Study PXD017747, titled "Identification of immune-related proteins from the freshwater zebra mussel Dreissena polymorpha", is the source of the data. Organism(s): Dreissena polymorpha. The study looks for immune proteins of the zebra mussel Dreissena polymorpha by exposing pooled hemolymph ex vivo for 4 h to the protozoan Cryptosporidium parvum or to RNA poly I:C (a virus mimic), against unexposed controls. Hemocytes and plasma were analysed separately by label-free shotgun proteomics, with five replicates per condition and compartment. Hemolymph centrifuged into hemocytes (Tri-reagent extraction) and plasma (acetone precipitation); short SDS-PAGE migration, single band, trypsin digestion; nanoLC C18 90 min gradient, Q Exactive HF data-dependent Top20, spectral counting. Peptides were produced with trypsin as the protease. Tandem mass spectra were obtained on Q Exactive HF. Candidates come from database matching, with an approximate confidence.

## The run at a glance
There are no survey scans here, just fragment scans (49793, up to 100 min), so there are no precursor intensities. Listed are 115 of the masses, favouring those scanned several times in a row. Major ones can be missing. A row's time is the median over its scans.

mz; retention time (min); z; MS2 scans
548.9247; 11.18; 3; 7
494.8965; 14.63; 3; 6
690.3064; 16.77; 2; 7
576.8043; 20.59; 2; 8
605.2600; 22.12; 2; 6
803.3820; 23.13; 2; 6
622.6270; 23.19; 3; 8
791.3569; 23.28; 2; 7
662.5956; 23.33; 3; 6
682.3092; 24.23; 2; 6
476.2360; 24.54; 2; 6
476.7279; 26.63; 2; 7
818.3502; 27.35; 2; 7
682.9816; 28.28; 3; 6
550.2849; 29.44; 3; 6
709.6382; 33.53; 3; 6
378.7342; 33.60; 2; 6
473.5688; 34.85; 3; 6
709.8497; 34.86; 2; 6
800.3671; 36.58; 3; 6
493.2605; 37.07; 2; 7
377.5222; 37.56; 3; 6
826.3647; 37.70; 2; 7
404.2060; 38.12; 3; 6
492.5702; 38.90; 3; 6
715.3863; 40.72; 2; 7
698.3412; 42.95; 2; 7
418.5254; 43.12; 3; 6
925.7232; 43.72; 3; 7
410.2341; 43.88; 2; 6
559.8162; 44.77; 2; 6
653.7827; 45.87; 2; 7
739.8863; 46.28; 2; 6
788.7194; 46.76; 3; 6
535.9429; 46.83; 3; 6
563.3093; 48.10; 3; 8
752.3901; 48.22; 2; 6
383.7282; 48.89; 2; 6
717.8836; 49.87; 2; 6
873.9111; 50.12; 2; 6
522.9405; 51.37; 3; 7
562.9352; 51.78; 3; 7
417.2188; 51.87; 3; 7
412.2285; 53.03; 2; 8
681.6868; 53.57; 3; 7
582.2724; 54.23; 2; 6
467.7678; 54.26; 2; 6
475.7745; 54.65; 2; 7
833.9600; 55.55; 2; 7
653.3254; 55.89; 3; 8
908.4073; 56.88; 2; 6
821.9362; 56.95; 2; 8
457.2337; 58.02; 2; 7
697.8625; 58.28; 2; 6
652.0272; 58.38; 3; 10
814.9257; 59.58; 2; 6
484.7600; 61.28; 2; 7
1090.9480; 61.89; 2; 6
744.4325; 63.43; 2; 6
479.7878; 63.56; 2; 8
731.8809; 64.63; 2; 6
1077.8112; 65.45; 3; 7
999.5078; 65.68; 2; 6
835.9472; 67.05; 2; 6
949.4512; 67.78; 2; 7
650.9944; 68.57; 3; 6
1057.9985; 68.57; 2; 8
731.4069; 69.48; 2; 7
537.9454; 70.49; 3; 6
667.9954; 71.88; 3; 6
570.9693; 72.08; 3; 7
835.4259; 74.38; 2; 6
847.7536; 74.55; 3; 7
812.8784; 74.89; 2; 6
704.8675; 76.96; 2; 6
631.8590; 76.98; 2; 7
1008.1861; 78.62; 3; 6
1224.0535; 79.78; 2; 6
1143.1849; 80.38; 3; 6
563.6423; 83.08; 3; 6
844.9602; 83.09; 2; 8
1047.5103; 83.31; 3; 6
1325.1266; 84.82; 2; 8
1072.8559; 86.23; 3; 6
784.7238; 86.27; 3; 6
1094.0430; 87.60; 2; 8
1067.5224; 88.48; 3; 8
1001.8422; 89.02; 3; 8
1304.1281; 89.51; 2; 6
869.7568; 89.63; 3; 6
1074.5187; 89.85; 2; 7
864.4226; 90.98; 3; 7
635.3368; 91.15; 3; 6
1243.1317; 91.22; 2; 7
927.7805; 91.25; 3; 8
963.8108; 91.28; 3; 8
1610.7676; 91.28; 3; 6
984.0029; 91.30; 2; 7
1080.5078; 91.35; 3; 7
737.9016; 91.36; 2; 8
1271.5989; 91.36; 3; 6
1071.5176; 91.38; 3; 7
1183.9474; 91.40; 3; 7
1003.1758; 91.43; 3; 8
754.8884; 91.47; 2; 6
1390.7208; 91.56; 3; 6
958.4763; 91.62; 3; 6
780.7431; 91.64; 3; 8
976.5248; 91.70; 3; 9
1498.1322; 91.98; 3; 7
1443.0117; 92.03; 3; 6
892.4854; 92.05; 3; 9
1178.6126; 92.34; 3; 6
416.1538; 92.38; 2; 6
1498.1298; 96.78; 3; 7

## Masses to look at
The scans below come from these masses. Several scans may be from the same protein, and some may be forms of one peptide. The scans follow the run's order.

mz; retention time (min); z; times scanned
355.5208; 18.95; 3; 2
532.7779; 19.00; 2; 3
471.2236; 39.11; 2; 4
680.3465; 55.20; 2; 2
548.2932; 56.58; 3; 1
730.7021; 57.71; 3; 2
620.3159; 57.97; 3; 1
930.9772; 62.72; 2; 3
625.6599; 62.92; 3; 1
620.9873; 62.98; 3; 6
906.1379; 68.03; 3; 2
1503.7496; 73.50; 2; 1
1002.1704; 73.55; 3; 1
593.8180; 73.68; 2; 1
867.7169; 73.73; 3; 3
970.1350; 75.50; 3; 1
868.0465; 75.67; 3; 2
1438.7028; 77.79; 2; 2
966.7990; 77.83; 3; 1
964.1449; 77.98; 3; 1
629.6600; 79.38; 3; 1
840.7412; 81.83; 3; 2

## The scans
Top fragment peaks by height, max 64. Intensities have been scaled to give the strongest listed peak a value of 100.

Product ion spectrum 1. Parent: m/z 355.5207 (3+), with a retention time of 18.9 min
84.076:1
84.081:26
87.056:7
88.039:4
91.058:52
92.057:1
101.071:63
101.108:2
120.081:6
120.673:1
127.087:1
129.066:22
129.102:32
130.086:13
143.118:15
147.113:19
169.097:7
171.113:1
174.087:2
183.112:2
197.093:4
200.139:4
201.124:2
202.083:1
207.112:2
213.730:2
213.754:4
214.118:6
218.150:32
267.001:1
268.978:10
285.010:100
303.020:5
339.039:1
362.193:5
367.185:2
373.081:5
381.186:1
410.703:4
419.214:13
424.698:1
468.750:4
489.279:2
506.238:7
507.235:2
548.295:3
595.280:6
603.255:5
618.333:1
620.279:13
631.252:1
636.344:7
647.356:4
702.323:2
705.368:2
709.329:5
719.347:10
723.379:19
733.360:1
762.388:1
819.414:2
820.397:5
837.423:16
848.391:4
Explained peaks: y(1) +K at 147.113 | y(2) +A at 218.150 | y(4) +RD at 489.279 | y(5) +F at 636.344 | y(6) +S at 723.379 | y(6)^2 at 362.193 | y(7) +N at 837.423 | y(7)^2 at 419.214 | y(8)^2 +V at 468.750 | b(2) +GA at 129.066 | y(1)-H2O at 129.102 | y(1)-NH3 at 130.086 | y(2)-NH3 at 201.124 | y(5)-H2O at 618.333 | y(6)-H2O at 705.368 | y(7)-H2O at 819.414 | y(7)-NH3 at 820.397 | y(7)-NH3^2 at 410.703 | a(2) at 101.071 | a(3) at 200.139 | internal SFRD at 506.238 | imm K-NH3 at 84.081 | imm N at 87.056 | imm D at 88.039 | imm K at 101.108 | imm F at 120.081
Call: GAVNSFRDAK
How sure: 99%
From: Alpha-2-macroglobulin (DPMN_107739, A0A9D4K7I7)

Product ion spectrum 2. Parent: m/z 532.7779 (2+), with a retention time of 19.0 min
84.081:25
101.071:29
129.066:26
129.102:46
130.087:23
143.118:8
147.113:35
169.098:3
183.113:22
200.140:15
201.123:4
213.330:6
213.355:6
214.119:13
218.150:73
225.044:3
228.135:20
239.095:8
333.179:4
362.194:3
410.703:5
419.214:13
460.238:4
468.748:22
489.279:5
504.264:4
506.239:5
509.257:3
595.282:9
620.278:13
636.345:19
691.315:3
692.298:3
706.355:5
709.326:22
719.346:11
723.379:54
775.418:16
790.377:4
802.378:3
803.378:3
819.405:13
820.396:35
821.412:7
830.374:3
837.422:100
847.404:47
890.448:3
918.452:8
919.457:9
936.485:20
Same neutral mass as scan 1, at another charge and at about the same time. The peaks in common include scan 1's y(2), y(4), y(5), y(6), y(6)^2, y(7), y(7)^2 and y(8)^2.
Explained peaks: y(1) +K at 147.113 | y(2) +A at 218.150 | y(3) +D at 333.179 | y(4) +R at 489.279 | y(5) +F at 636.345 | y(6) +S at 723.379 | y(6)^2 at 362.194 | y(7) +N at 837.422 | y(7)^2 at 419.214 | y(8) +V at 936.485 | y(8)^2 at 468.748 | y(9)^2 +A at 504.264 | b(2) +GA at 129.066 | b(3) +V at 228.135 | b(8) at 847.404 | b(9) +A at 918.452 | y(1)-H2O at 129.102 | y(1)-NH3 at 130.087 | y(2)-NH3 at 201.123 | y(6)-NH3 at 706.355 | y(7)-H2O at 819.405 | y(7)-NH3 at 820.396 | y(7)-NH3^2 at 410.703 | y(8)-NH3 at 919.457 | y(8)-NH3^2 at 460.238 | b(8)-NH3 at 830.374 | a(2) at 101.071 | a(3) at 200.140 | a(9) at 890.448 | internal VN at 214.119 | internal SFRD at 506.239 | imm K-NH3 at 84.081
Call: GAVNSFRDAK
How sure: 99%
From: Alpha-2-macroglobulin (DPMN_107739, A0A9D4K7I7)

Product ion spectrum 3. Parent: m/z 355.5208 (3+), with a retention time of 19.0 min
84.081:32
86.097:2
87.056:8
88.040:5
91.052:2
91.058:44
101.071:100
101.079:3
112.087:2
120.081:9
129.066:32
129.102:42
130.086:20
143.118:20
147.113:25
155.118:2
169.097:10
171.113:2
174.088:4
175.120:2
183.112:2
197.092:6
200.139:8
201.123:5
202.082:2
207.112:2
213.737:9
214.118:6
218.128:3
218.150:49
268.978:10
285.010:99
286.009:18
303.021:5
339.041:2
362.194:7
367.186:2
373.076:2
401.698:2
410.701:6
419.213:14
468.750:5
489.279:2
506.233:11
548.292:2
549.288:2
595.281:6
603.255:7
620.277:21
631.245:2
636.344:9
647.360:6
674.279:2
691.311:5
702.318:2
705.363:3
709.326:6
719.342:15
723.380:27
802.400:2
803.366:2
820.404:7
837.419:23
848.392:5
Same precursor as scan 1 and at about the same time. Shared peaks include that scan's y(2), y(4), y(5), y(6), y(6)^2, y(7), y(7)^2 and y(8)^2.
Explained peaks: y(1) +K at 147.113 | y(2) +A at 218.150 | y(4) +RD at 489.279 | y(5) +F at 636.344 | y(6) +S at 723.380 | y(6)^2 at 362.194 | y(7) +N at 837.419 | y(7)^2 at 419.213 | y(8)^2 +V at 468.750 | b(2) +GA at 129.066 | y(1)-H2O at 129.102 | y(1)-NH3 at 130.086 | y(2)-NH3 at 201.123 | y(6)-H2O at 705.363 | y(7)-NH3 at 820.404 | y(7)-NH3^2 at 410.701 | a(2) at 101.071 | a(3) at 200.139 | internal AV-CO at 143.118 | internal AV at 171.113 | internal NS-CO at 174.088 | internal NS at 202.082 | internal VN at 214.118 | internal SFRD at 506.233 | imm K-NH3 at 84.081 | imm N at 87.056 | imm D at 88.040 | imm R-NH3 at 112.087 | imm F at 120.081
Call: GAVNSFRDAK
How sure: 99%
From: Alpha-2-macroglobulin (DPMN_107739, A0A9D4K7I7)

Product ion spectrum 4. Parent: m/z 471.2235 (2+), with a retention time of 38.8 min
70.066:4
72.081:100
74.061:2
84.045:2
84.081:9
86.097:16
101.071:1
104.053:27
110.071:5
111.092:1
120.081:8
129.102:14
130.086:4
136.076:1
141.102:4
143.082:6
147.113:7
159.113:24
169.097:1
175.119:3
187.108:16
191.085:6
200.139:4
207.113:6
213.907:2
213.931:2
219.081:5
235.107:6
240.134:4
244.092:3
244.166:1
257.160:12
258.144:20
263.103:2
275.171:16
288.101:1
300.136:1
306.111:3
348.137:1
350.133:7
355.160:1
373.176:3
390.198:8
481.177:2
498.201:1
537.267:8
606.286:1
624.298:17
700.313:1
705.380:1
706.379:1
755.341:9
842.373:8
Explained peaks: y(1) +K at 147.113 | y(2) +Q at 275.171 | y(3) +D at 390.198 | y(4) +F at 537.267 | y(5) +S at 624.298 | y(6) +M at 755.341 | y(7) +S at 842.373 | b(2) +VS at 187.108 | y(1)-H2O at 129.102 | y(1)-NH3 at 130.086 | y(2)-H2O at 257.160 | y(2)-NH3 at 258.144 | y(3)-NH3 at 373.176 | y(5)-H2O at 606.286 | b(2)-H2O at 169.097 | b(3)-H2O at 300.136 | a(2) at 159.113 | internal SM-CO at 191.085 | internal SF-CO at 207.113 | internal SM at 219.081 | internal SF at 235.107 | internal DQ at 244.092 | internal FD at 263.103 | internal SMS-H2O at 288.101 | internal SMS at 306.111 | internal SFD at 350.133 | internal MSFD at 481.177 | imm V at 72.081 | imm Q-NH3 at 84.045 | imm K-NH3 at 84.081 | imm Q at 101.071 | imm M at 104.053 | imm F at 120.081
Call: VSMSFDQK
How sure: 99%
From: Alpha-2-macroglobulin (DPMN_107739, A0A9D4K7I7)

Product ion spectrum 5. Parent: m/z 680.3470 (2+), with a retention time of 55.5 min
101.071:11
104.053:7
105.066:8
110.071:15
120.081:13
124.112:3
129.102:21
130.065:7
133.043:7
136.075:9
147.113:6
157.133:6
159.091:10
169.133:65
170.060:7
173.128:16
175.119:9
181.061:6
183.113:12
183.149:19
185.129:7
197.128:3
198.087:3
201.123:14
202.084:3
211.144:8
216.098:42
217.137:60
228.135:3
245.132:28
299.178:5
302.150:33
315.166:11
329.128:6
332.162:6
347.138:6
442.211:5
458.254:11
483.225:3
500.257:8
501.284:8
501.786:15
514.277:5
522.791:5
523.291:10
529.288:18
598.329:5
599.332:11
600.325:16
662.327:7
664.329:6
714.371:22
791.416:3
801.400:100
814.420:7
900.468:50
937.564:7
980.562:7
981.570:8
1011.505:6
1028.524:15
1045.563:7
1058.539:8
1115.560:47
Explained peaks: y(2) +PW at 302.150 | y(3) +R at 458.254 | y(4) +A at 529.288 | y(5) +A at 600.325 | y(6) +N at 714.371 | y(7) +S at 801.400 | y(8) +V at 900.468 | y(9) +Q at 1028.524 | y(10) +S at 1115.560 | b(2) +LM at 245.132 | b(3) +S at 332.162 | b(10) at 1058.539 | y(9)-NH3 at 1011.505 | b(4)-H2O at 442.211 | a(2) at 217.137 | internal SQ-H2O at 198.087 | internal SN at 202.084 | internal SQ at 216.098 | internal QV at 228.135 | internal SQV at 315.166 | internal MSQ-H2O at 329.128 | internal MSQ at 347.138 | imm Q at 101.071 | imm M at 104.053 | imm W at 159.091
Call: LMSQVSNAARPW
How sure: 99%
From: Alpha-2-macroglobulin (DPMN_107739, A0A9D4K7I7)

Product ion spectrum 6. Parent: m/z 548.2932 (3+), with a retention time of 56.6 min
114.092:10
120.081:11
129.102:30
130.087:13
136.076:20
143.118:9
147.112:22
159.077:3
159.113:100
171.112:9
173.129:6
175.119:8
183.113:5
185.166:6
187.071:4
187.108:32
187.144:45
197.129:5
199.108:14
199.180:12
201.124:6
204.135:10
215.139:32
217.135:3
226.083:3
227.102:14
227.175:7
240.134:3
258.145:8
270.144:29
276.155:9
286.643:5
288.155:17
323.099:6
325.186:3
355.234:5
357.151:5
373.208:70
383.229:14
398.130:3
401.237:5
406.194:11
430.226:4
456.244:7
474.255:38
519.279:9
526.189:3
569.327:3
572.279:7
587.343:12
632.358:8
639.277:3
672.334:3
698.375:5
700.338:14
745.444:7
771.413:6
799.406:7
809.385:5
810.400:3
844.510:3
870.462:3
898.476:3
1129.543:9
Explained peaks: y(1) +K at 147.112 | y(2) +E at 276.155 | y(3) +P at 373.208 | y(4) +T at 474.255 | y(5) +I at 587.343 | y(10) at 1129.543 | y(14)^3 at 519.279 | b(2) +SV at 187.108 | b(3) +T at 288.155 | b(4) +L at 401.237 | y(1)-H2O at 129.102 | y(1)-NH3 at 130.087 | y(2)-H2O at 258.145 | y(4)-H2O at 456.244 | y(5)-H2O at 569.327 | y(6)-NH3 at 698.375 | b(3)-H2O at 270.144 | b(4)-H2O at 383.229 | a(2) at 159.113 | internal LG-CO at 143.118 | internal GE-CO at 159.077 | internal LG at 171.112 | internal VT-CO at 173.129 | internal VT-H2O at 183.113 | internal GE at 187.071 | internal TL-CO at 187.144 | internal TL-H2O at 197.129 | internal TP at 199.108 | internal LL-CO at 199.180 | internal VT at 201.124 | internal TL at 215.139 | internal PE at 227.102 | internal LL at 227.175 | internal NNQ at 357.151
Call: SVTLLGENNQITPEK
How sure: 99%
From: Alpha-2-macroglobulin (DPMN_107739, A0A9D4K7I7)

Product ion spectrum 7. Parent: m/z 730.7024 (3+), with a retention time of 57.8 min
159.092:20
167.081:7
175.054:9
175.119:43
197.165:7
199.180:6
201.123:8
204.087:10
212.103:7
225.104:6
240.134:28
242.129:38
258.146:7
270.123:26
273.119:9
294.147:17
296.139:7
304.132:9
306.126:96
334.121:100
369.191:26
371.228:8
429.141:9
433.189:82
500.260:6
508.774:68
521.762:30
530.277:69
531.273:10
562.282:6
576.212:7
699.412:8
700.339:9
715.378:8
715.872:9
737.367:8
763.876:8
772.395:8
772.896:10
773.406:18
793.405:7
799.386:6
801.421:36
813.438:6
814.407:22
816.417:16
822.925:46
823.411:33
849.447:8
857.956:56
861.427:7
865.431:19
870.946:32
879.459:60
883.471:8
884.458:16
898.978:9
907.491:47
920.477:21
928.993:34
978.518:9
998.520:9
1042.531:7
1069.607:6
Explained peaks: y(1) +R at 175.119 | y(6) at 816.417 | y(8)^2 +SR at 530.277 | y(12)^2 at 715.378 | y(13)^2 +N at 772.395 | y(14)^2 +T at 822.925 | y(15)^2 +L at 879.459 | y(16)^2 +V at 928.993 | b(2) +M(+15.99)W at 334.121 | b(3) +V at 433.189 | y(6)-NH3 at 799.386 | y(8)-NH3 at 1042.531 | y(8)-NH3^2 at 521.762 | y(13)-NH3^2 at 763.876 | y(14)-NH3^2 at 814.407 | y(15)-NH3^2 at 870.946 | y(16)-NH3^2 at 920.477 | b(2)-CH4SO at 270.123 | b(3)-CH4SO at 369.191 | b(9)-H2O at 998.520 | a(2) at 306.126 | internal TNG at 273.119 | imm W at 159.092 | y(13)^2+i at 772.896
Call: M(+15.99)WVLTNGVVDSRPC(+57.02)VK(+43.01)NR
How sure: 30%
From: Alpha-2-macroglobulin (DPMN_107739, A0A9D4K7I7), if the peptide is right

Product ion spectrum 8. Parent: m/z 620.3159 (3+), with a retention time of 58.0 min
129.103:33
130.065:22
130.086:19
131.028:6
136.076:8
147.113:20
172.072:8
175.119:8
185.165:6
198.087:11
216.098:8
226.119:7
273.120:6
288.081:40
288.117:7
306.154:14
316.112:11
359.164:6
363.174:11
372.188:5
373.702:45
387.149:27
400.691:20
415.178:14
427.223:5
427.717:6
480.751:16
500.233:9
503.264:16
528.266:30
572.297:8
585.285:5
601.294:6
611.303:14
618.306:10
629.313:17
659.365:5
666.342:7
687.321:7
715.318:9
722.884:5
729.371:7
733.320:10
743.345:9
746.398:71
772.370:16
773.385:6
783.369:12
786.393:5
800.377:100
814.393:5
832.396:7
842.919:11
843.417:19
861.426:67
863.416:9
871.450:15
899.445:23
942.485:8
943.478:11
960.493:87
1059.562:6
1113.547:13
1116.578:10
Explained peaks: nothing assigned
Call: not identified

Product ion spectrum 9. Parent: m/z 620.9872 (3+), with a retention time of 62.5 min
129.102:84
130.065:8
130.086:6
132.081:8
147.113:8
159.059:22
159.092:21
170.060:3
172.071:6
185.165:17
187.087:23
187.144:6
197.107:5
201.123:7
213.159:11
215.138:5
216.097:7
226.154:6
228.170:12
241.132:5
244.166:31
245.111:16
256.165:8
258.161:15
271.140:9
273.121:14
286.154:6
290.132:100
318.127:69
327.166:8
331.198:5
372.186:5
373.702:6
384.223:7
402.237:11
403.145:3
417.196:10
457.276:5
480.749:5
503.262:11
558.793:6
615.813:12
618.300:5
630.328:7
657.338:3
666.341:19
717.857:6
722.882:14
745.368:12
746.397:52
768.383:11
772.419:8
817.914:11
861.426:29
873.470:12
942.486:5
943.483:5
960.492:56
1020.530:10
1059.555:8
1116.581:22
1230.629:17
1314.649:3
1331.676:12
Explained peaks: y(1) +K at 147.113 | y(4) +PC(+57.02)V at 503.262 | y(6) +SR at 746.397 | y(6)^2 at 373.702 | y(7) +D at 861.426 | y(8) +V at 960.492 | y(8)^2 at 480.749 | y(9) +V at 1059.555 | y(10) +G at 1116.581 | y(10)^2 at 558.793 | y(11) +N at 1230.629 | y(11)^2 at 615.813 | y(12) +T at 1331.676 | y(12)^2 at 666.341 | y(13)^2 +L at 722.882 | y(14)^2 +V at 772.419 | b(2) +MW at 318.127 | b(3) +V at 417.196 | b(6) +LTN at 745.368 | y(1)-H2O at 129.102 | y(1)-NH3 at 130.086 | y(2)-H2O at 228.170 | y(8)-H2O at 942.486 | y(12)-NH3 at 1314.649 | y(12)-H2O^2 at 657.338 | a(2) at 290.132 | internal NG at 172.071 | internal VL-CO at 185.165 | internal LT-CO at 187.144 | internal VL at 213.159 | internal LT at 215.138 | internal TN at 216.097 | internal GVV at 256.165 | internal WV-CO at 258.161 | internal NGV at 271.140 | internal TNG at 273.121 | internal WV at 286.154 | internal TNGV at 372.186 | imm W at 159.092 | y(8)-H2O+i at 943.483
Call: MWVLTNGVVDSRPC(+57.02)VK
How sure: 99%
From: Alpha-2-macroglobulin (DPMN_107739, A0A9D4K7I7)

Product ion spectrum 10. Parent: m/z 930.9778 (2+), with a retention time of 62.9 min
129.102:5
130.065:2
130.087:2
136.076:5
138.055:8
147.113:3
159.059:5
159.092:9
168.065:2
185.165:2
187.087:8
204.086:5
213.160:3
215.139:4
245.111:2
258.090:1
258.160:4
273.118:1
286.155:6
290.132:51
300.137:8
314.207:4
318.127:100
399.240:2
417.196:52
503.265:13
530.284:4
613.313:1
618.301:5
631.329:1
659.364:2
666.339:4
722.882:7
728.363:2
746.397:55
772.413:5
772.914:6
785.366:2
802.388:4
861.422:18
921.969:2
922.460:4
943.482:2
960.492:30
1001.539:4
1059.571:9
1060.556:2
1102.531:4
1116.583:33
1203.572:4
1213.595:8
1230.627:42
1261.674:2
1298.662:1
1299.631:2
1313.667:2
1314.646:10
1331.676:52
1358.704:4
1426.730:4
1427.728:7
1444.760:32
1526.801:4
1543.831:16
Same neutral mass as scan 9, in a different charge state and at about the same time. The peaks in common include scan 9's y(8), y(9), y(10), y(11), y(12), y(12)^2, y(13)^2 and y(14)^2.
Explained peaks: y(1) +K at 147.113 | y(4) +PC(+57.02)V at 503.265 | y(5) +R at 659.364 | y(6) +S at 746.397 | y(7) +D at 861.422 | y(8) +V at 960.492 | y(9) +V at 1059.571 | y(10) +G at 1116.583 | y(11) +N at 1230.627 | y(12) +T at 1331.676 | y(12)^2 at 666.339 | y(13) +L at 1444.760 | y(13)^2 at 722.882 | y(14) +V at 1543.831 | y(14)^2 at 772.413 | b(2) +MW at 318.127 | b(3) +V at 417.196 | b(4) +L at 530.284 | b(5) +T at 631.329 | b(7) +NG at 802.388 | b(12) at 1358.704 | y(1)-H2O at 129.102 | y(1)-NH3 at 130.087 | y(11)-NH3 at 1213.595 | y(12)-H2O at 1313.667 | y(12)-NH3 at 1314.646 | y(13)-H2O at 1426.730 | y(13)-NH3 at 1427.728 | y(14)-NH3 at 1526.801 | b(5)-H2O at 613.313 | b(7)-NH3 at 785.366 | a(2) at 290.132 | p-H2O^2 at 921.969 | p-NH3^2 at 922.460 | internal VL-CO at 185.165 | internal VL at 213.160 | internal LT at 215.139 | internal PC(+57.02) at 258.090 | internal WV-CO at 258.160 | internal TNG at 273.118 | internal WV at 286.155 | internal VLT at 314.207 | internal WVL at 399.240 | imm W at 159.092 | y(14)^2+i at 772.914
Call: MWVLTNGVVDSRPC(+57.02)VK
How sure: 99%
From: Alpha-2-macroglobulin (DPMN_107739, A0A9D4K7I7)

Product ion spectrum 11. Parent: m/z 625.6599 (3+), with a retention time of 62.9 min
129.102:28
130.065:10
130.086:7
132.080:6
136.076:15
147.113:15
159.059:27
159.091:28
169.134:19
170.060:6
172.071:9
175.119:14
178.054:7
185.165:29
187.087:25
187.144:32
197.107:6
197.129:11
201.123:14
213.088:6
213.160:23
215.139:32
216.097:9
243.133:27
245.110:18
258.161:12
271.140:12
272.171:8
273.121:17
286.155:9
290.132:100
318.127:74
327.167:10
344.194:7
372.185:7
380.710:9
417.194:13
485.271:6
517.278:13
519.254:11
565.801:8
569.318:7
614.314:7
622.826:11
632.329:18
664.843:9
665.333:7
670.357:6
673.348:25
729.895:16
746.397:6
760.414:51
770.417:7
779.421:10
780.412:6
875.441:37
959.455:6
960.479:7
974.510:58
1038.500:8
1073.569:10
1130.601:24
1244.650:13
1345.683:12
Against scan 10, the neutral mass is about 14.02 Da heavier. Recurring here: scan 10's b(2), b(3) and y(1). Moved by the same mass: that scan's y(4) to 517.278, y(6) to 760.414, y(7) to 875.441, y(8) to 974.510, y(9) to 1073.569.
Explained peaks: y(1) +K at 147.113 | y(4) +PC(+71.04)V at 517.278 | y(6) +SR at 760.414 | y(6)^2 at 380.710 | y(7) +D at 875.441 | y(8) +V at 974.510 | y(9) +V at 1073.569 | y(10) +G at 1130.601 | y(10)^2 at 565.801 | y(11) +N at 1244.650 | y(11)^2 at 622.826 | y(12) +T at 1345.683 | y(12)^2 at 673.348 | y(13)^2 +L at 729.895 | y(14)^2 +V at 779.421 | b(2) +MW at 318.127 | b(3) +V at 417.194 | y(1)-H2O at 129.102 | y(1)-NH3 at 130.086 | y(11)-NH3^2 at 614.314 | y(12)-NH3^2 at 664.843 | y(14)-H2O^2 at 770.417 | a(2) at 290.132 | internal NG at 172.071 | internal VL-CO at 185.165 | internal LT-CO at 187.144 | internal LT-H2O at 197.129 | internal VL at 213.160 | internal LT at 215.139 | internal TN at 216.097 | internal WV-CO at 258.161 | internal NGV at 271.140 | internal TNG at 273.121 | internal WV at 286.155 | internal TNGV at 372.185 | imm W at 159.091
Call: MWVLTNGVVDSRPC(+71.04)VK
How sure: 70%
From: Alpha-2-macroglobulin (DPMN_107739, A0A9D4K7I7), if the peptide is right

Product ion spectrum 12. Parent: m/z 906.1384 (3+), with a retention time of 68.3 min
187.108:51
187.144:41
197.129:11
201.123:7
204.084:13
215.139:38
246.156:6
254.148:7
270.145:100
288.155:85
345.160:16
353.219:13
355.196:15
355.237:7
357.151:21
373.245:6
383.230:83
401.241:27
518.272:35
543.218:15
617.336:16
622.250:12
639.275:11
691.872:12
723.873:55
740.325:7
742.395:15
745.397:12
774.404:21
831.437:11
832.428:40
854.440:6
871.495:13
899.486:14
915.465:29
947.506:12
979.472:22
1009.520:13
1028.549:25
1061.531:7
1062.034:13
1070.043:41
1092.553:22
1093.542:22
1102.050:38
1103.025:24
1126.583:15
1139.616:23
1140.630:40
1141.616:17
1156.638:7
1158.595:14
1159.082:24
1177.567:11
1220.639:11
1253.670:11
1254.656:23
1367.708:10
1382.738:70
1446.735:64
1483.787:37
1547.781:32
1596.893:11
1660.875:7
Relative to scan 6, this peptide measures about 1073.54 Da heavier. The peaks in common include that scan's b(2), b(3) and b(4). Moved by the same mass: that scan's y(1) to 1220.639 (y(11) here), y(3) to 1446.735 (y(13) here), y(4) to 1547.781 (y(14) here), y(5) to 1660.875 (y(15) here).
Explained peaks: y(2) +AR at 246.156 | y(5) +SNA at 518.272 | y(6) +V at 617.336 | y(7) +Q at 745.397 | y(8) +S at 832.428 | y(9) +M(+15.99) at 979.472 | y(10) +L at 1092.553 | y(11) +K at 1220.639 | y(13) +PE at 1446.735 | y(13)^2 at 723.873 | y(14) +T at 1547.781 | y(14)^2 at 774.404 | y(15) +I at 1660.875 | y(20)^2 at 1102.050 | y(21)^2 +L at 1158.595 | b(2) +SV at 187.108 | b(3) +T at 288.155 | b(4) +L at 401.241 | b(13) at 1367.708 | y(9)-CH4SO at 915.465 | y(10)-CH4SO at 1028.549 | y(11)-CH4SO at 1156.638 | y(13)-CH4SO at 1382.738 | y(13)-CH4SO^2 at 691.872 | y(14)-CH4SO at 1483.787 | y(14)-CH4SO^2 at 742.395 | y(20)-CH4SO^2 at 1070.043 | y(20)-NH3^2 at 1093.542 | y(21)-CH4SO^2 at 1126.583 | b(3)-H2O at 270.145 | b(4)-H2O at 383.230 | a(4) at 373.245 | internal TL-CO at 187.144 | internal TL-H2O at 197.129 | internal VT at 201.123 | internal TL at 215.139 | internal PEK at 355.196 | internal NNQ at 357.151
Call: SVTLLGENNQITPEKLM(+15.99)SQVSNAAR
How sure: 99%
From: Alpha-2-macroglobulin (DPMN_107739, A0A9D4K7I7)

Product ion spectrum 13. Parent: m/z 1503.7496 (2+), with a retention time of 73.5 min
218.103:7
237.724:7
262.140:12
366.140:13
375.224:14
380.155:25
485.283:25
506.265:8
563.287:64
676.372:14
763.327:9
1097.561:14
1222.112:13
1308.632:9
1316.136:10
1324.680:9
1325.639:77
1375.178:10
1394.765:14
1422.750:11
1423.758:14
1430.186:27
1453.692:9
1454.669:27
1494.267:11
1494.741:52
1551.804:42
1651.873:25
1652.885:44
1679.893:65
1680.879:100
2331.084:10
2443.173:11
Explained peaks: y(2) +DK at 262.140 | y(3) +L at 375.224 | y(4) +M at 506.265 | y(5) +G at 563.287 | y(6) +I at 676.372 | y(12) at 1325.639 | y(14) +GA at 1453.692 | b(4) at 485.283 | b(10) at 1097.561 | b(12) +LN at 1324.680 | b(13) +V at 1423.758 | b(16) +EGA at 1680.879 | b(23) at 2443.173 | b(23)^2 at 1222.112 | b(25)^2 +GM at 1316.136 | b(27)^2 +LD at 1430.186 | p-NH3^2 at 1494.741
Call: KEARPGTELN(+0.98)LNVEGAPGSTC(+57.02)FIGMLDK isolated at M+1
How sure: 90%
From: Alpha-2-macroglobulin (DPMN_107739, A0A9D4K7I7)

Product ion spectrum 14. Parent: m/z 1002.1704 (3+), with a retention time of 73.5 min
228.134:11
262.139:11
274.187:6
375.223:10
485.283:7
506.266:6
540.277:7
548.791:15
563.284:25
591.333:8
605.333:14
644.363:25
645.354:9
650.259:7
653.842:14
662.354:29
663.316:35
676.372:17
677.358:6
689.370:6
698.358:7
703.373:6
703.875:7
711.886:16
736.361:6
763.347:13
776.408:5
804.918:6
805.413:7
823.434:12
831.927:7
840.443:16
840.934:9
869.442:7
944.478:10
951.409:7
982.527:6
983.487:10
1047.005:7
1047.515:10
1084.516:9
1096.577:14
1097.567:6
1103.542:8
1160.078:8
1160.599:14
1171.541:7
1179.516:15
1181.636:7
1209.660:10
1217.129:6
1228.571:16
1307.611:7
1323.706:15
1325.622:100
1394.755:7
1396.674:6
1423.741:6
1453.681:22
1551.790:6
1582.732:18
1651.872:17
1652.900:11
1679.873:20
Explained peaks: y(2) +DK at 262.139 | y(3) +L at 375.223 | y(4) +M at 506.266 | y(5) +G at 563.284 | y(6) +I at 676.372 | y(7) +F at 823.434 | y(9) +TC(+57.02) at 1084.516 | y(10) +S at 1171.541 | y(11) +G at 1228.571 | y(12) +P at 1325.622 | y(12)^2 at 663.316 | y(13) +A at 1396.674 | y(14) +G at 1453.681 | y(15) +E at 1582.732 | b(4) at 485.283 | b(8) at 869.442 | b(9) +L at 982.527 | b(10) +N at 1096.577 | b(10)^2 at 548.791 | b(11) +L at 1209.660 | b(11)^2 at 605.333 | b(12) +N at 1323.706 | b(12)^2 at 662.354 | b(13)^2 +V at 711.886 | b(14) +E at 1551.790 | b(14)^2 at 776.408 | b(15)^2 +G at 804.918 | b(16) +A at 1679.873 | b(16)^2 at 840.443 | y(12)-H2O at 1307.611 | b(10)-NH3^2 at 540.277 | b(12)-NH3^2 at 653.842 | b(13)-NH3^2 at 703.373 | b(16)-NH3^2 at 831.927 | a(16) at 1651.872 | internal LN at 228.134 | internal PGSTC(+57.02)F at 650.259 | b(13)-NH3^2+i at 703.875 | b(15)^2+i at 805.413
Call: KEARPGTELNLNVEGAPGSTC(+57.02)FIGMLDK
How sure: 99%
From: Alpha-2-macroglobulin (DPMN_107739, A0A9D4K7I7)

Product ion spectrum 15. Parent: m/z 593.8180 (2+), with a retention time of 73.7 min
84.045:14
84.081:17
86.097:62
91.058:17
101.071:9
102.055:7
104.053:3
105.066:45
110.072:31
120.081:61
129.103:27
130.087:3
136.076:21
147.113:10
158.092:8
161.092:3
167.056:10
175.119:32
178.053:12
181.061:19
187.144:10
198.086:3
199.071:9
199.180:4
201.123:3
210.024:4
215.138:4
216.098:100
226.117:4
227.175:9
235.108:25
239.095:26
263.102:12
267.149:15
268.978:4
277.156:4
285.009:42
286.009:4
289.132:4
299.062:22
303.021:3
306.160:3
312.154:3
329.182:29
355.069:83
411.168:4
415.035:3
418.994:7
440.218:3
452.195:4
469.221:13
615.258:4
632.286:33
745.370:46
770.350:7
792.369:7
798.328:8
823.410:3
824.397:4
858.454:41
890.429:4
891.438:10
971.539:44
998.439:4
Explained peaks: y(1) +R at 175.119 | y(2) +M at 306.160 | y(3) +Y at 469.221 | y(4) +Y at 632.286 | y(5) +L at 745.370 | y(6) +L at 858.454 | y(7) +L at 971.539 | b(2) +SQ at 216.098 | b(3) +L at 329.182 | y(1)-NH3 at 158.092 | y(2)-NH3 at 289.132 | y(3)-NH3 at 452.195 | y(4)-NH3 at 615.258 | b(2)-H2O at 198.086 | b(2)-NH3 at 199.071 | b(3)-NH3 at 312.154 | internal LL-CO at 199.180 | internal LL at 227.175 | internal LY at 277.156 | internal LYY at 440.218 | imm Q-NH3 at 84.045 | imm L/I at 86.097 | imm Q at 101.071 | imm M at 104.053 | imm Y at 136.076
Call: SQLLLYYMR
How sure: 99%
From: Alpha-2-macroglobulin (DPMN_107739, A0A9D4K7I7)

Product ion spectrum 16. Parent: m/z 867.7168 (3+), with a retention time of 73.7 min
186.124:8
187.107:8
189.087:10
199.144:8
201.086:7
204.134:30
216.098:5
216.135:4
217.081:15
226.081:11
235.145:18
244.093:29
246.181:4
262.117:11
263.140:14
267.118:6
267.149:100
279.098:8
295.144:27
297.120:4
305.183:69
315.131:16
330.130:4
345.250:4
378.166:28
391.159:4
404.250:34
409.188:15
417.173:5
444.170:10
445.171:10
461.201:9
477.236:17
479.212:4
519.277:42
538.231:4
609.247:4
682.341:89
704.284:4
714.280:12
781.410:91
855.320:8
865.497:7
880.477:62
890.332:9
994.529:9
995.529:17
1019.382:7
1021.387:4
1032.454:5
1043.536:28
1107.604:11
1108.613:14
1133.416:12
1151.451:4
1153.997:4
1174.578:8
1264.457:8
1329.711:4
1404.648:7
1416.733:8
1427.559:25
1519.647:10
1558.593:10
Explained peaks: y(2) +GK at 204.134 | y(3) +T at 305.183 | y(4) +V at 404.250 | y(5) +D at 519.277 | y(6) +Y at 682.341 | y(7) +V at 781.410 | y(8) +V at 880.477 | y(9) +Y at 1043.536 | y(10) +M at 1174.578 | y(12) +DD at 1404.648 | y(13) +D at 1519.647 | y(18)^2 at 1032.454 | y(20)^2 +NE at 1153.997 | b(2) +FF at 295.144 | b(3) +N at 409.188 | b(4) +E at 538.231 | b(12) at 1427.559 | b(12)^2 at 714.280 | b(13) +M at 1558.593 | y(2)-H2O at 186.124 | y(2)-NH3 at 187.107 | a(2) at 267.149 | internal ES-CO at 189.087 | internal VV at 199.144 | internal EA at 201.086 | internal NE-CO at 216.098 | internal SK at 216.135 | internal ES at 217.081 | internal NE-H2O at 226.081 | internal YV-CO at 235.145 | internal NE at 244.093 | internal FN at 262.117 | internal YV at 263.140 | internal YD at 279.098 | internal NEA-H2O at 297.120 | internal NEA at 315.131 | internal EAE at 330.130 | internal VYD at 378.166 | internal FNE at 391.159 | internal NEAE at 444.170 | internal VVYD at 477.236 | internal YDVT at 479.212
Call: FFNEAEESKDDDMYVVYDVTGK
How sure: 99%
From: Alpha-2-macroglobulin (DPMN_107739, A0A9D4K7I7)

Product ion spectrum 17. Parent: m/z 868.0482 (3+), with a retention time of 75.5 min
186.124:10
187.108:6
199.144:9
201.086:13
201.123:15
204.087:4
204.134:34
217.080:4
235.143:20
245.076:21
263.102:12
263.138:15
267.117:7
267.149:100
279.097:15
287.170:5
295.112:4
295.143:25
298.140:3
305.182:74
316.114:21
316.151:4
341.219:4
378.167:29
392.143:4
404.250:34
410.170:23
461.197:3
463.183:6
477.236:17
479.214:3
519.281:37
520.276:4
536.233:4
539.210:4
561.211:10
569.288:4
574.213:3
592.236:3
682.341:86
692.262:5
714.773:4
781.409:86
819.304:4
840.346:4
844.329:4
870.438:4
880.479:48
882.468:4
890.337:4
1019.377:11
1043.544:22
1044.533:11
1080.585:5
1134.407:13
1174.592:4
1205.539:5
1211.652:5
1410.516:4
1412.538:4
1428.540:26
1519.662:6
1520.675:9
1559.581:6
Relative to scan 16, the neutral mass is about 0.99 Da heavier. Shared peaks include scan 16's y(4), y(5), y(6), y(7), y(8), y(9), y(10) and y(13). Shifted by that mass, divided by the ion's charge: that scan's b(12) to 1428.540, b(12)^2 to 714.773, b(13) to 1559.581.
Explained peaks: y(2) +GK at 204.134 | y(3) +T at 305.182 | y(4) +V at 404.250 | y(5) +D at 519.281 | y(6) +Y at 682.341 | y(7) +V at 781.409 | y(8) +V at 880.479 | y(9) +Y at 1043.544 | y(10) +M at 1174.592 | y(13) +DDD at 1519.662 | b(2) +FF at 295.143 | b(3) +N(+0.98) at 410.170 | b(4) +E at 539.210 | b(12) at 1428.540 | b(12)^2 at 714.773 | b(13) +M at 1559.581 | y(2)-H2O at 186.124 | y(2)-NH3 at 187.108 | y(3)-H2O at 287.170 | b(5)-H2O at 592.236 | b(12)-H2O at 1410.516 | a(2) at 267.149 | internal VV at 199.144 | internal EA at 201.086 | internal VT at 201.123 | internal ES at 217.080 | internal YV-CO at 235.143 | internal N(+0.98)E at 245.076 | internal FN(+0.98) at 263.102 | internal YV at 263.138 | internal MY-CO at 267.117 | internal YD at 279.097 | internal MY at 295.112 | internal DVT-H2O at 298.140 | internal N(+0.98)EA at 316.114 | internal DVT at 316.151 | internal VYD at 378.167 | internal FN(+0.98)E at 392.143 | internal FN(+0.98)EA at 463.183 | internal VVYD at 477.236 | internal YDVT at 479.214 | y(13)+i at 1520.675
Call: FFN(+0.98)EAEESKDDDMYVVYDVTGK
How sure: 99%
From: Alpha-2-macroglobulin (DPMN_107739, A0A9D4K7I7)

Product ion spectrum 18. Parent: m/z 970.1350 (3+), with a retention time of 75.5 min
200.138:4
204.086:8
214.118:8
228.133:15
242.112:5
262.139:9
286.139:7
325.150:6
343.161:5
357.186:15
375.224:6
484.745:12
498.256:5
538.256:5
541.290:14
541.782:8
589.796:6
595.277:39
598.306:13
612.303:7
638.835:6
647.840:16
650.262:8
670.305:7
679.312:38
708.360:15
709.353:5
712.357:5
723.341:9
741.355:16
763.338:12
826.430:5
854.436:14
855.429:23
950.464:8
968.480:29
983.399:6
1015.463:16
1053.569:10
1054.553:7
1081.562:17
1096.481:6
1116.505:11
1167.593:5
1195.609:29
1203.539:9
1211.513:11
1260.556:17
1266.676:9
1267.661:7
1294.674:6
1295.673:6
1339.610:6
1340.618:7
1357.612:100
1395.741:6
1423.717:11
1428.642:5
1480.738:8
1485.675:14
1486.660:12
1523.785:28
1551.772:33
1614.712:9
Explained peaks: y(2) +DK at 262.139 | y(3) +L at 375.224 | y(4) +M(+31.99) at 538.256 | y(5) +G at 595.277 | y(6) +I at 708.360 | y(7) +F at 855.429 | y(8) +C(+57.02) at 1015.463 | y(9) +T at 1116.505 | y(10) +S at 1203.539 | y(11) +G at 1260.556 | y(12) +P at 1357.612 | y(12)^2 at 679.312 | y(13) +A at 1428.642 | y(14) +G at 1485.675 | y(15) +E at 1614.712 | b(3) +EAR at 357.186 | b(6) +PGT at 612.303 | b(7) +E at 741.355 | b(8) +L at 854.436 | b(9) +N at 968.480 | b(9)^2 at 484.745 | b(10) +L at 1081.562 | b(10)^2 at 541.290 | b(11) +N at 1195.609 | b(11)^2 at 598.306 | b(12) +V at 1294.674 | b(12)^2 at 647.840 | b(13) +E at 1423.717 | b(13)^2 at 712.357 | b(14) +G at 1480.738 | b(15) +A at 1551.772 | y(12)-H2O at 1339.610 | y(12)-H2O^2 at 670.305 | b(7)-H2O at 723.341 | b(9)-H2O at 950.464 | b(11)-NH3^2 at 589.796 | b(12)-H2O^2 at 638.835 | a(10) at 1053.569 | a(12) at 1266.676 | a(15) at 1523.785 | internal LN-CO at 200.138 | internal NV at 214.118 | internal LN at 228.133 | internal PGS at 242.112 | internal VEG at 286.139 | internal NVE-H2O at 325.150 | internal NVE at 343.161 | internal PGTEL at 498.256 | internal PGSTC(+57.02)F at 650.262 | b(12)+i at 1295.673 | y(12)-H2O+i at 1340.618
Call: EARPGTELNLNVEGAPGSTC(+57.02)FIGM(+31.99)LDK
How sure: 90%
From: Alpha-2-macroglobulin (DPMN_107739, A0A9D4K7I7)

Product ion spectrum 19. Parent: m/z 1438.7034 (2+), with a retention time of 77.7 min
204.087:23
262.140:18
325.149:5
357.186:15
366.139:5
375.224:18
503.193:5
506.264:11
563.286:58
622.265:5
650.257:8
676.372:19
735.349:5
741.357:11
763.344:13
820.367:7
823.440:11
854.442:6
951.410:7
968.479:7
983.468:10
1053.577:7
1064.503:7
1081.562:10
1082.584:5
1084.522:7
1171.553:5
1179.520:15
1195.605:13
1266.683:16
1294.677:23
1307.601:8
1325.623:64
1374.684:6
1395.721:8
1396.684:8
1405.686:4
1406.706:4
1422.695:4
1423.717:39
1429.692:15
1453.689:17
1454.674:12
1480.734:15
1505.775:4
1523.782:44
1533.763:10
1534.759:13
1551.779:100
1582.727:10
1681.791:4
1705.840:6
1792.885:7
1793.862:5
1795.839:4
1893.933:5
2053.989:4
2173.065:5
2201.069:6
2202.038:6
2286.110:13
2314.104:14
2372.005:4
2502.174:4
Relative to scan 18, this peptide measures about 31.99 Da lighter. Recurring here: that scan's b(10), b(11), b(12), b(13), b(14), b(15), y(2) and y(3). Moved by the same mass: that scan's y(4) to 506.264, y(5) to 563.286, y(6) to 676.372, y(7) to 823.440, y(8) to 983.468.
Explained peaks: y(2) +DK at 262.140 | y(3) +L at 375.224 | y(4) +M at 506.264 | y(5) +G at 563.286 | y(6) +I at 676.372 | y(7) +F at 823.440 | y(8) +C(+57.02) at 983.468 | y(9) +T at 1084.522 | y(10) +S at 1171.553 | y(12) +PG at 1325.623 | y(14) +GA at 1453.689 | y(15) +E at 1582.727 | y(16) +V at 1681.791 | y(17) +N at 1795.839 | b(3) +EAR at 357.186 | b(7) at 741.357 | b(8) +L at 854.442 | b(9) +N at 968.479 | b(10) +L at 1081.562 | b(11) +N at 1195.605 | b(12) +V at 1294.677 | b(13) +E at 1423.717 | b(14) +G at 1480.734 | b(15) +A at 1551.779 | b(17) +PG at 1705.840 | b(18) +S at 1792.885 | b(19) +T at 1893.933 | b(22) +C(+57.02)FI at 2314.104 | b(24) +GM at 2502.174 | y(12)-H2O at 1307.601 | b(13)-NH3 at 1406.706 | b(15)-H2O at 1533.763 | b(15)-NH3 at 1534.759 | a(10) at 1053.577 | a(12) at 1266.683 | a(13) at 1395.721 | a(15) at 1523.782 | a(22) at 2286.110 | p-H2O^2 at 1429.692 | internal PGSTC(+57.02) at 503.193 | internal PGSTC(+57.02)F at 650.257
Call: EARPGTELNLNVEGAPGSTC(+57.02)FIGMLDK
How sure: 99%
From: Alpha-2-macroglobulin (DPMN_107739, A0A9D4K7I7)

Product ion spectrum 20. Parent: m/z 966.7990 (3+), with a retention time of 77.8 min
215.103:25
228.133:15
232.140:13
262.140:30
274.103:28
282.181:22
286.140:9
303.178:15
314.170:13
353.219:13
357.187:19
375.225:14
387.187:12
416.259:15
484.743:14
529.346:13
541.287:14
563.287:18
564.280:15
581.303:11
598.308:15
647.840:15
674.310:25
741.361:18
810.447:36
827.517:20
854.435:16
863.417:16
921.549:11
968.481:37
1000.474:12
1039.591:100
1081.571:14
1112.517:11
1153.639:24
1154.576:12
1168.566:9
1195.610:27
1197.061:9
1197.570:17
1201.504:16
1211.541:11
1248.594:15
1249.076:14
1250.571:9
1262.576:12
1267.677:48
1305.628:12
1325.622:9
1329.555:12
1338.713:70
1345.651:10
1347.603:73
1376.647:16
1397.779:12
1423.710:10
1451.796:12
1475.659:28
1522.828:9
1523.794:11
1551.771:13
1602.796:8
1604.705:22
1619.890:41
Explained peaks: nothing assigned
Call: no peptide assigned

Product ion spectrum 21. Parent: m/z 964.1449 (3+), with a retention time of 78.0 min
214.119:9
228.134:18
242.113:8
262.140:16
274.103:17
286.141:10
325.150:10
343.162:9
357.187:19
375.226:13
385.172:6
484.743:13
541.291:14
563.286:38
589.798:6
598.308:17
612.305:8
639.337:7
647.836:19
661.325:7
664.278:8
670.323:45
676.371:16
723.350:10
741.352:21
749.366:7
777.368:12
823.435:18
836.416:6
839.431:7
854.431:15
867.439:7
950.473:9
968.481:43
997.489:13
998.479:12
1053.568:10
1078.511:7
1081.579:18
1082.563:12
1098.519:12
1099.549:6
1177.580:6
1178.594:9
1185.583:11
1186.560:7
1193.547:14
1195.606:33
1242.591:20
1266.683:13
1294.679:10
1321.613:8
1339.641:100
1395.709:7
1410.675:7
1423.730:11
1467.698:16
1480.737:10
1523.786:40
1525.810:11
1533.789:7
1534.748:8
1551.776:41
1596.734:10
Compared with scan 19, the neutral mass is about 14.02 Da heavier. The peaks in common include that scan's b(13), b(14), b(15), y(2), y(3), y(5), y(6) and y(7). Shifted by that mass: that scan's y(8) to 997.489, y(9) to 1098.519, y(10) to 1185.583, y(12) to 1339.641, y(14) to 1467.698.
Explained peaks: y(2) +DK at 262.140 | y(3) +L at 375.226 | y(5) +GM at 563.286 | y(6) +I at 676.371 | y(7) +F at 823.435 | y(8) +C(+71.04) at 997.489 | y(9) +T at 1098.519 | y(10) +S at 1185.583 | y(11) +G at 1242.591 | y(12) +P at 1339.641 | y(12)^2 at 670.323 | y(13) +A at 1410.675 | y(14) +G at 1467.698 | y(15) +E at 1596.734 | b(3) +EAR at 357.187 | b(6) +PGT at 612.305 | b(7) +E at 741.352 | b(8) +L at 854.431 | b(9) +N at 968.481 | b(9)^2 at 484.743 | b(10) +L at 1081.579 | b(10)^2 at 541.291 | b(11) +N at 1195.606 | b(11)^2 at 598.308 | b(12) +V at 1294.679 | b(12)^2 at 647.836 | b(13) +E at 1423.730 | b(14) +G at 1480.737 | b(15) +A at 1551.776 | y(12)-H2O at 1321.613 | y(12)-H2O^2 at 661.325 | b(7)-H2O at 723.350 | b(8)-H2O at 836.416 | b(9)-H2O at 950.473 | b(11)-H2O at 1177.580 | b(11)-NH3 at 1178.594 | b(11)-NH3^2 at 589.798 | b(12)-NH3^2 at 639.337 | b(15)-H2O at 1533.789 | b(15)-NH3 at 1534.748 | a(10) at 1053.568 | a(12) at 1266.683 | a(15) at 1523.786 | internal NV at 214.119 | internal LN at 228.134 | internal PGS at 242.113 | internal VEG at 286.141 | internal NVE-H2O at 325.150 | internal NVE at 343.162 | internal PGTE at 385.172 | internal PGSTC(+71.04)F at 664.278
Call: EARPGTELNLNVEGAPGSTC(+71.04)FIGMLDK
How sure: 90%
From: Alpha-2-macroglobulin (DPMN_107739, A0A9D4K7I7)

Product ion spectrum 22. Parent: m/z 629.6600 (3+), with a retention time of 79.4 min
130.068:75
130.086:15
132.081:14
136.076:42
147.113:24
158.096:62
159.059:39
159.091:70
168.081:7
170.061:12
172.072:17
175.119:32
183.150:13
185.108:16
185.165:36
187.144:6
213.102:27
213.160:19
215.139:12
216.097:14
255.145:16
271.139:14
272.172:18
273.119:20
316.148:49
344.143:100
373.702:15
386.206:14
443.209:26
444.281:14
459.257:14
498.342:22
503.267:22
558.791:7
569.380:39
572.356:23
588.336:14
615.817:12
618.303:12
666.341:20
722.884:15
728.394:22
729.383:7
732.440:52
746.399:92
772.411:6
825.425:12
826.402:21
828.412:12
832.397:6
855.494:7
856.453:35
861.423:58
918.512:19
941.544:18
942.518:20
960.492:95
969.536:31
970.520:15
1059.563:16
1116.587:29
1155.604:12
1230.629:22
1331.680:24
Against scan 10, this peptide measures about 26.02 Da heavier. Shared peaks include scan 10's y(8), y(9), y(10), y(11), y(12), y(12)^2, y(13)^2 and y(14)^2. Moved by the same mass: scan 10's b(2) to 344.143, b(3) to 443.209, b(7) to 828.412.
Explained peaks: y(1) +K at 147.113 | y(4) +PC(+57.02)V at 503.267 | y(6) +SR at 746.399 | y(6)^2 at 373.702 | y(7) +D at 861.423 | y(8) +V at 960.492 | y(9) +V at 1059.563 | y(10) +G at 1116.587 | y(10)^2 at 558.791 | y(11) +N at 1230.629 | y(11)^2 at 615.817 | y(12) +T at 1331.680 | y(12)^2 at 666.341 | y(13)^2 +L at 722.884 | y(14)^2 +V at 772.411 | b(2) +(+26.02)-MW at 344.143 | b(3) +V at 443.209 | b(7) at 828.412 | y(1)-NH3 at 130.086 | y(6)-H2O at 728.394 | y(6)-NH3 at 729.383 | y(15)-H2O^2 at 856.453 | a(1) at 130.068 | a(2) at 316.148 | internal NG at 172.072 | internal VL-CO at 185.165 | internal LT-CO at 187.144 | internal VL at 213.160 | internal LT at 215.139 | internal TN at 216.097 | internal NGV at 271.139 | internal TNG at 273.119 | internal LTNG at 386.206 | imm W at 159.091
Call: (+26.02)-MWVLTNGVVDSRPC(+57.02)VK
How sure: 80%
From: Alpha-2-macroglobulin (DPMN_107739, A0A9D4K7I7), if the peptide is right

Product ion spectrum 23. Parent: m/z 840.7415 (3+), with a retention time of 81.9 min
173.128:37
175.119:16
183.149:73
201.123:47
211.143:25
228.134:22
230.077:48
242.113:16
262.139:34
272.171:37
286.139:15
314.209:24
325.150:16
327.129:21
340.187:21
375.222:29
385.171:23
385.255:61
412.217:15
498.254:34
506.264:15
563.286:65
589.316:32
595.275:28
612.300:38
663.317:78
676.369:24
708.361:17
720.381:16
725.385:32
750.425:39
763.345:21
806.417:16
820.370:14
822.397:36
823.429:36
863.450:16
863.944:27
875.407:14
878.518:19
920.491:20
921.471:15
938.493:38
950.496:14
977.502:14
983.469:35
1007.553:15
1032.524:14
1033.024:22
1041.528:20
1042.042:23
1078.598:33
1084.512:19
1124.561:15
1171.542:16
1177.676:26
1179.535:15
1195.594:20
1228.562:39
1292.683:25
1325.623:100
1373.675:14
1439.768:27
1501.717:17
Against scan 19, the neutral mass is about 356.19 Da lighter. The peaks in common include that scan's y(4), y(5), y(6), y(7), y(8), y(9), y(10) and y(12). Shifted by that mass: scan 19's b(7) to 385.171 (b(4) here), b(8) to 498.254 (b(5) here), b(9) to 612.300 (b(6) here), b(10) to 725.385 (b(7) here), b(12) to 938.493 (b(9) here).
Explained peaks: y(2) +DK at 262.139 | y(3) +L at 375.222 | y(4) +M at 506.264 | y(5) +G at 563.286 | y(6) +I at 676.369 | y(7) +F at 823.429 | y(7)^2 at 412.217 | y(8) +C(+57.02) at 983.469 | y(9) +T at 1084.512 | y(10) +S at 1171.542 | y(11) +G at 1228.562 | y(12) +P at 1325.623 | y(12)^2 at 663.317 | b(4) at 385.171 | b(5) +L at 498.254 | b(6) +N at 612.300 | b(7) +L at 725.385 | b(9) +NV at 938.493 | b(11) +EG at 1124.561 | b(12) +A at 1195.594 | y(7)-NH3 at 806.417 | b(6)-NH3 at 595.275 | b(7)-NH3 at 708.361 | b(8)-NH3 at 822.397 | b(9)-H2O at 920.491 | b(9)-NH3 at 921.471 | a(3) at 228.134 | internal PGS at 242.113 | internal VEG at 286.139
Call: PGTELNLNVEGAPGSTC(+57.02)FIGMLDK
How sure: 99%
From: Alpha-2-macroglobulin (DPMN_107739, A0A9D4K7I7)

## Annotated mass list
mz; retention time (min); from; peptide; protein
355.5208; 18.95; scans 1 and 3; GAVNSFRDAK; Alpha-2-macroglobulin (A0A9D4K7I7)
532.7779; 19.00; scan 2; GAVNSFRDAK; Alpha-2-macroglobulin (A0A9D4K7I7)
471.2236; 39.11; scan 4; VSMSFDQK; Alpha-2-macroglobulin (A0A9D4K7I7)
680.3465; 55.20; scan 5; LMSQVSNAARPW; Alpha-2-macroglobulin (A0A9D4K7I7)
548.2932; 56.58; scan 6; SVTLLGENNQITPEK; Alpha-2-macroglobulin (A0A9D4K7I7)
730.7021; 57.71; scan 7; M(+15.99)WVLTNGVVDSRPC(+57.02)VK(+43.01)NR (only a guess); Alpha-2-macroglobulin (A0A9D4K7I7), if the peptide is right
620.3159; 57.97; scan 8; no label; -
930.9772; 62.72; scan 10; MWVLTNGVVDSRPC(+57.02)VK; Alpha-2-macroglobulin (A0A9D4K7I7)
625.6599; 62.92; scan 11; MWVLTNGVVDSRPC(+71.04)VK (uncertain); Alpha-2-macroglobulin (A0A9D4K7I7), if the peptide is right
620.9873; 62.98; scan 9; MWVLTNGVVDSRPC(+57.02)VK; Alpha-2-macroglobulin (A0A9D4K7I7)
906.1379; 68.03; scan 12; SVTLLGENNQITPEKLM(+15.99)SQVSNAAR; Alpha-2-macroglobulin (A0A9D4K7I7)
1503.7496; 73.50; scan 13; KEARPGTELN(+0.98)LNVEGAPGSTC(+57.02)FIGMLDK isolated at M+1; Alpha-2-macroglobulin (A0A9D4K7I7)
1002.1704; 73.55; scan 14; KEARPGTELNLNVEGAPGSTC(+57.02)FIGMLDK; Alpha-2-macroglobulin (A0A9D4K7I7)
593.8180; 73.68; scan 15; SQLLLYYMR; Alpha-2-macroglobulin (A0A9D4K7I7)
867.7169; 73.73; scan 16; FFNEAEESKDDDMYVVYDVTGK; Alpha-2-macroglobulin (A0A9D4K7I7)
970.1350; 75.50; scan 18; EARPGTELNLNVEGAPGSTC(+57.02)FIGM(+31.99)LDK; Alpha-2-macroglobulin (A0A9D4K7I7)
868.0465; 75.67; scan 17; FFN(+0.98)EAEESKDDDMYVVYDVTGK; Alpha-2-macroglobulin (A0A9D4K7I7)
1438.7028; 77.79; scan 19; EARPGTELNLNVEGAPGSTC(+57.02)FIGMLDK; Alpha-2-macroglobulin (A0A9D4K7I7)
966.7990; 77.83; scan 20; no label; -
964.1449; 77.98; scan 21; EARPGTELNLNVEGAPGSTC(+71.04)FIGMLDK; Alpha-2-macroglobulin (A0A9D4K7I7)
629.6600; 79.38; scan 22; (+26.02)-MWVLTNGVVDSRPC(+57.02)VK (uncertain); Alpha-2-macroglobulin (A0A9D4K7I7), if the peptide is right
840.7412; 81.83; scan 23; PGTELNLNVEGAPGSTC(+57.02)FIGMLDK; Alpha-2-macroglobulin (A0A9D4K7I7)

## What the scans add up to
- Scans 1, 2, 3, 4, 5, 6, 9, 10, 12, 13, 14, 15, 16, 17, 18, 19, 21 and 23: 11 peptides of Alpha-2-macroglobulin (DPMN_107739, A0A9D4K7I7). These scans cover residues 672-680, 702-763 and 779-826 of its 1786 residues. Scans 7, 11 and 22 may belong here too.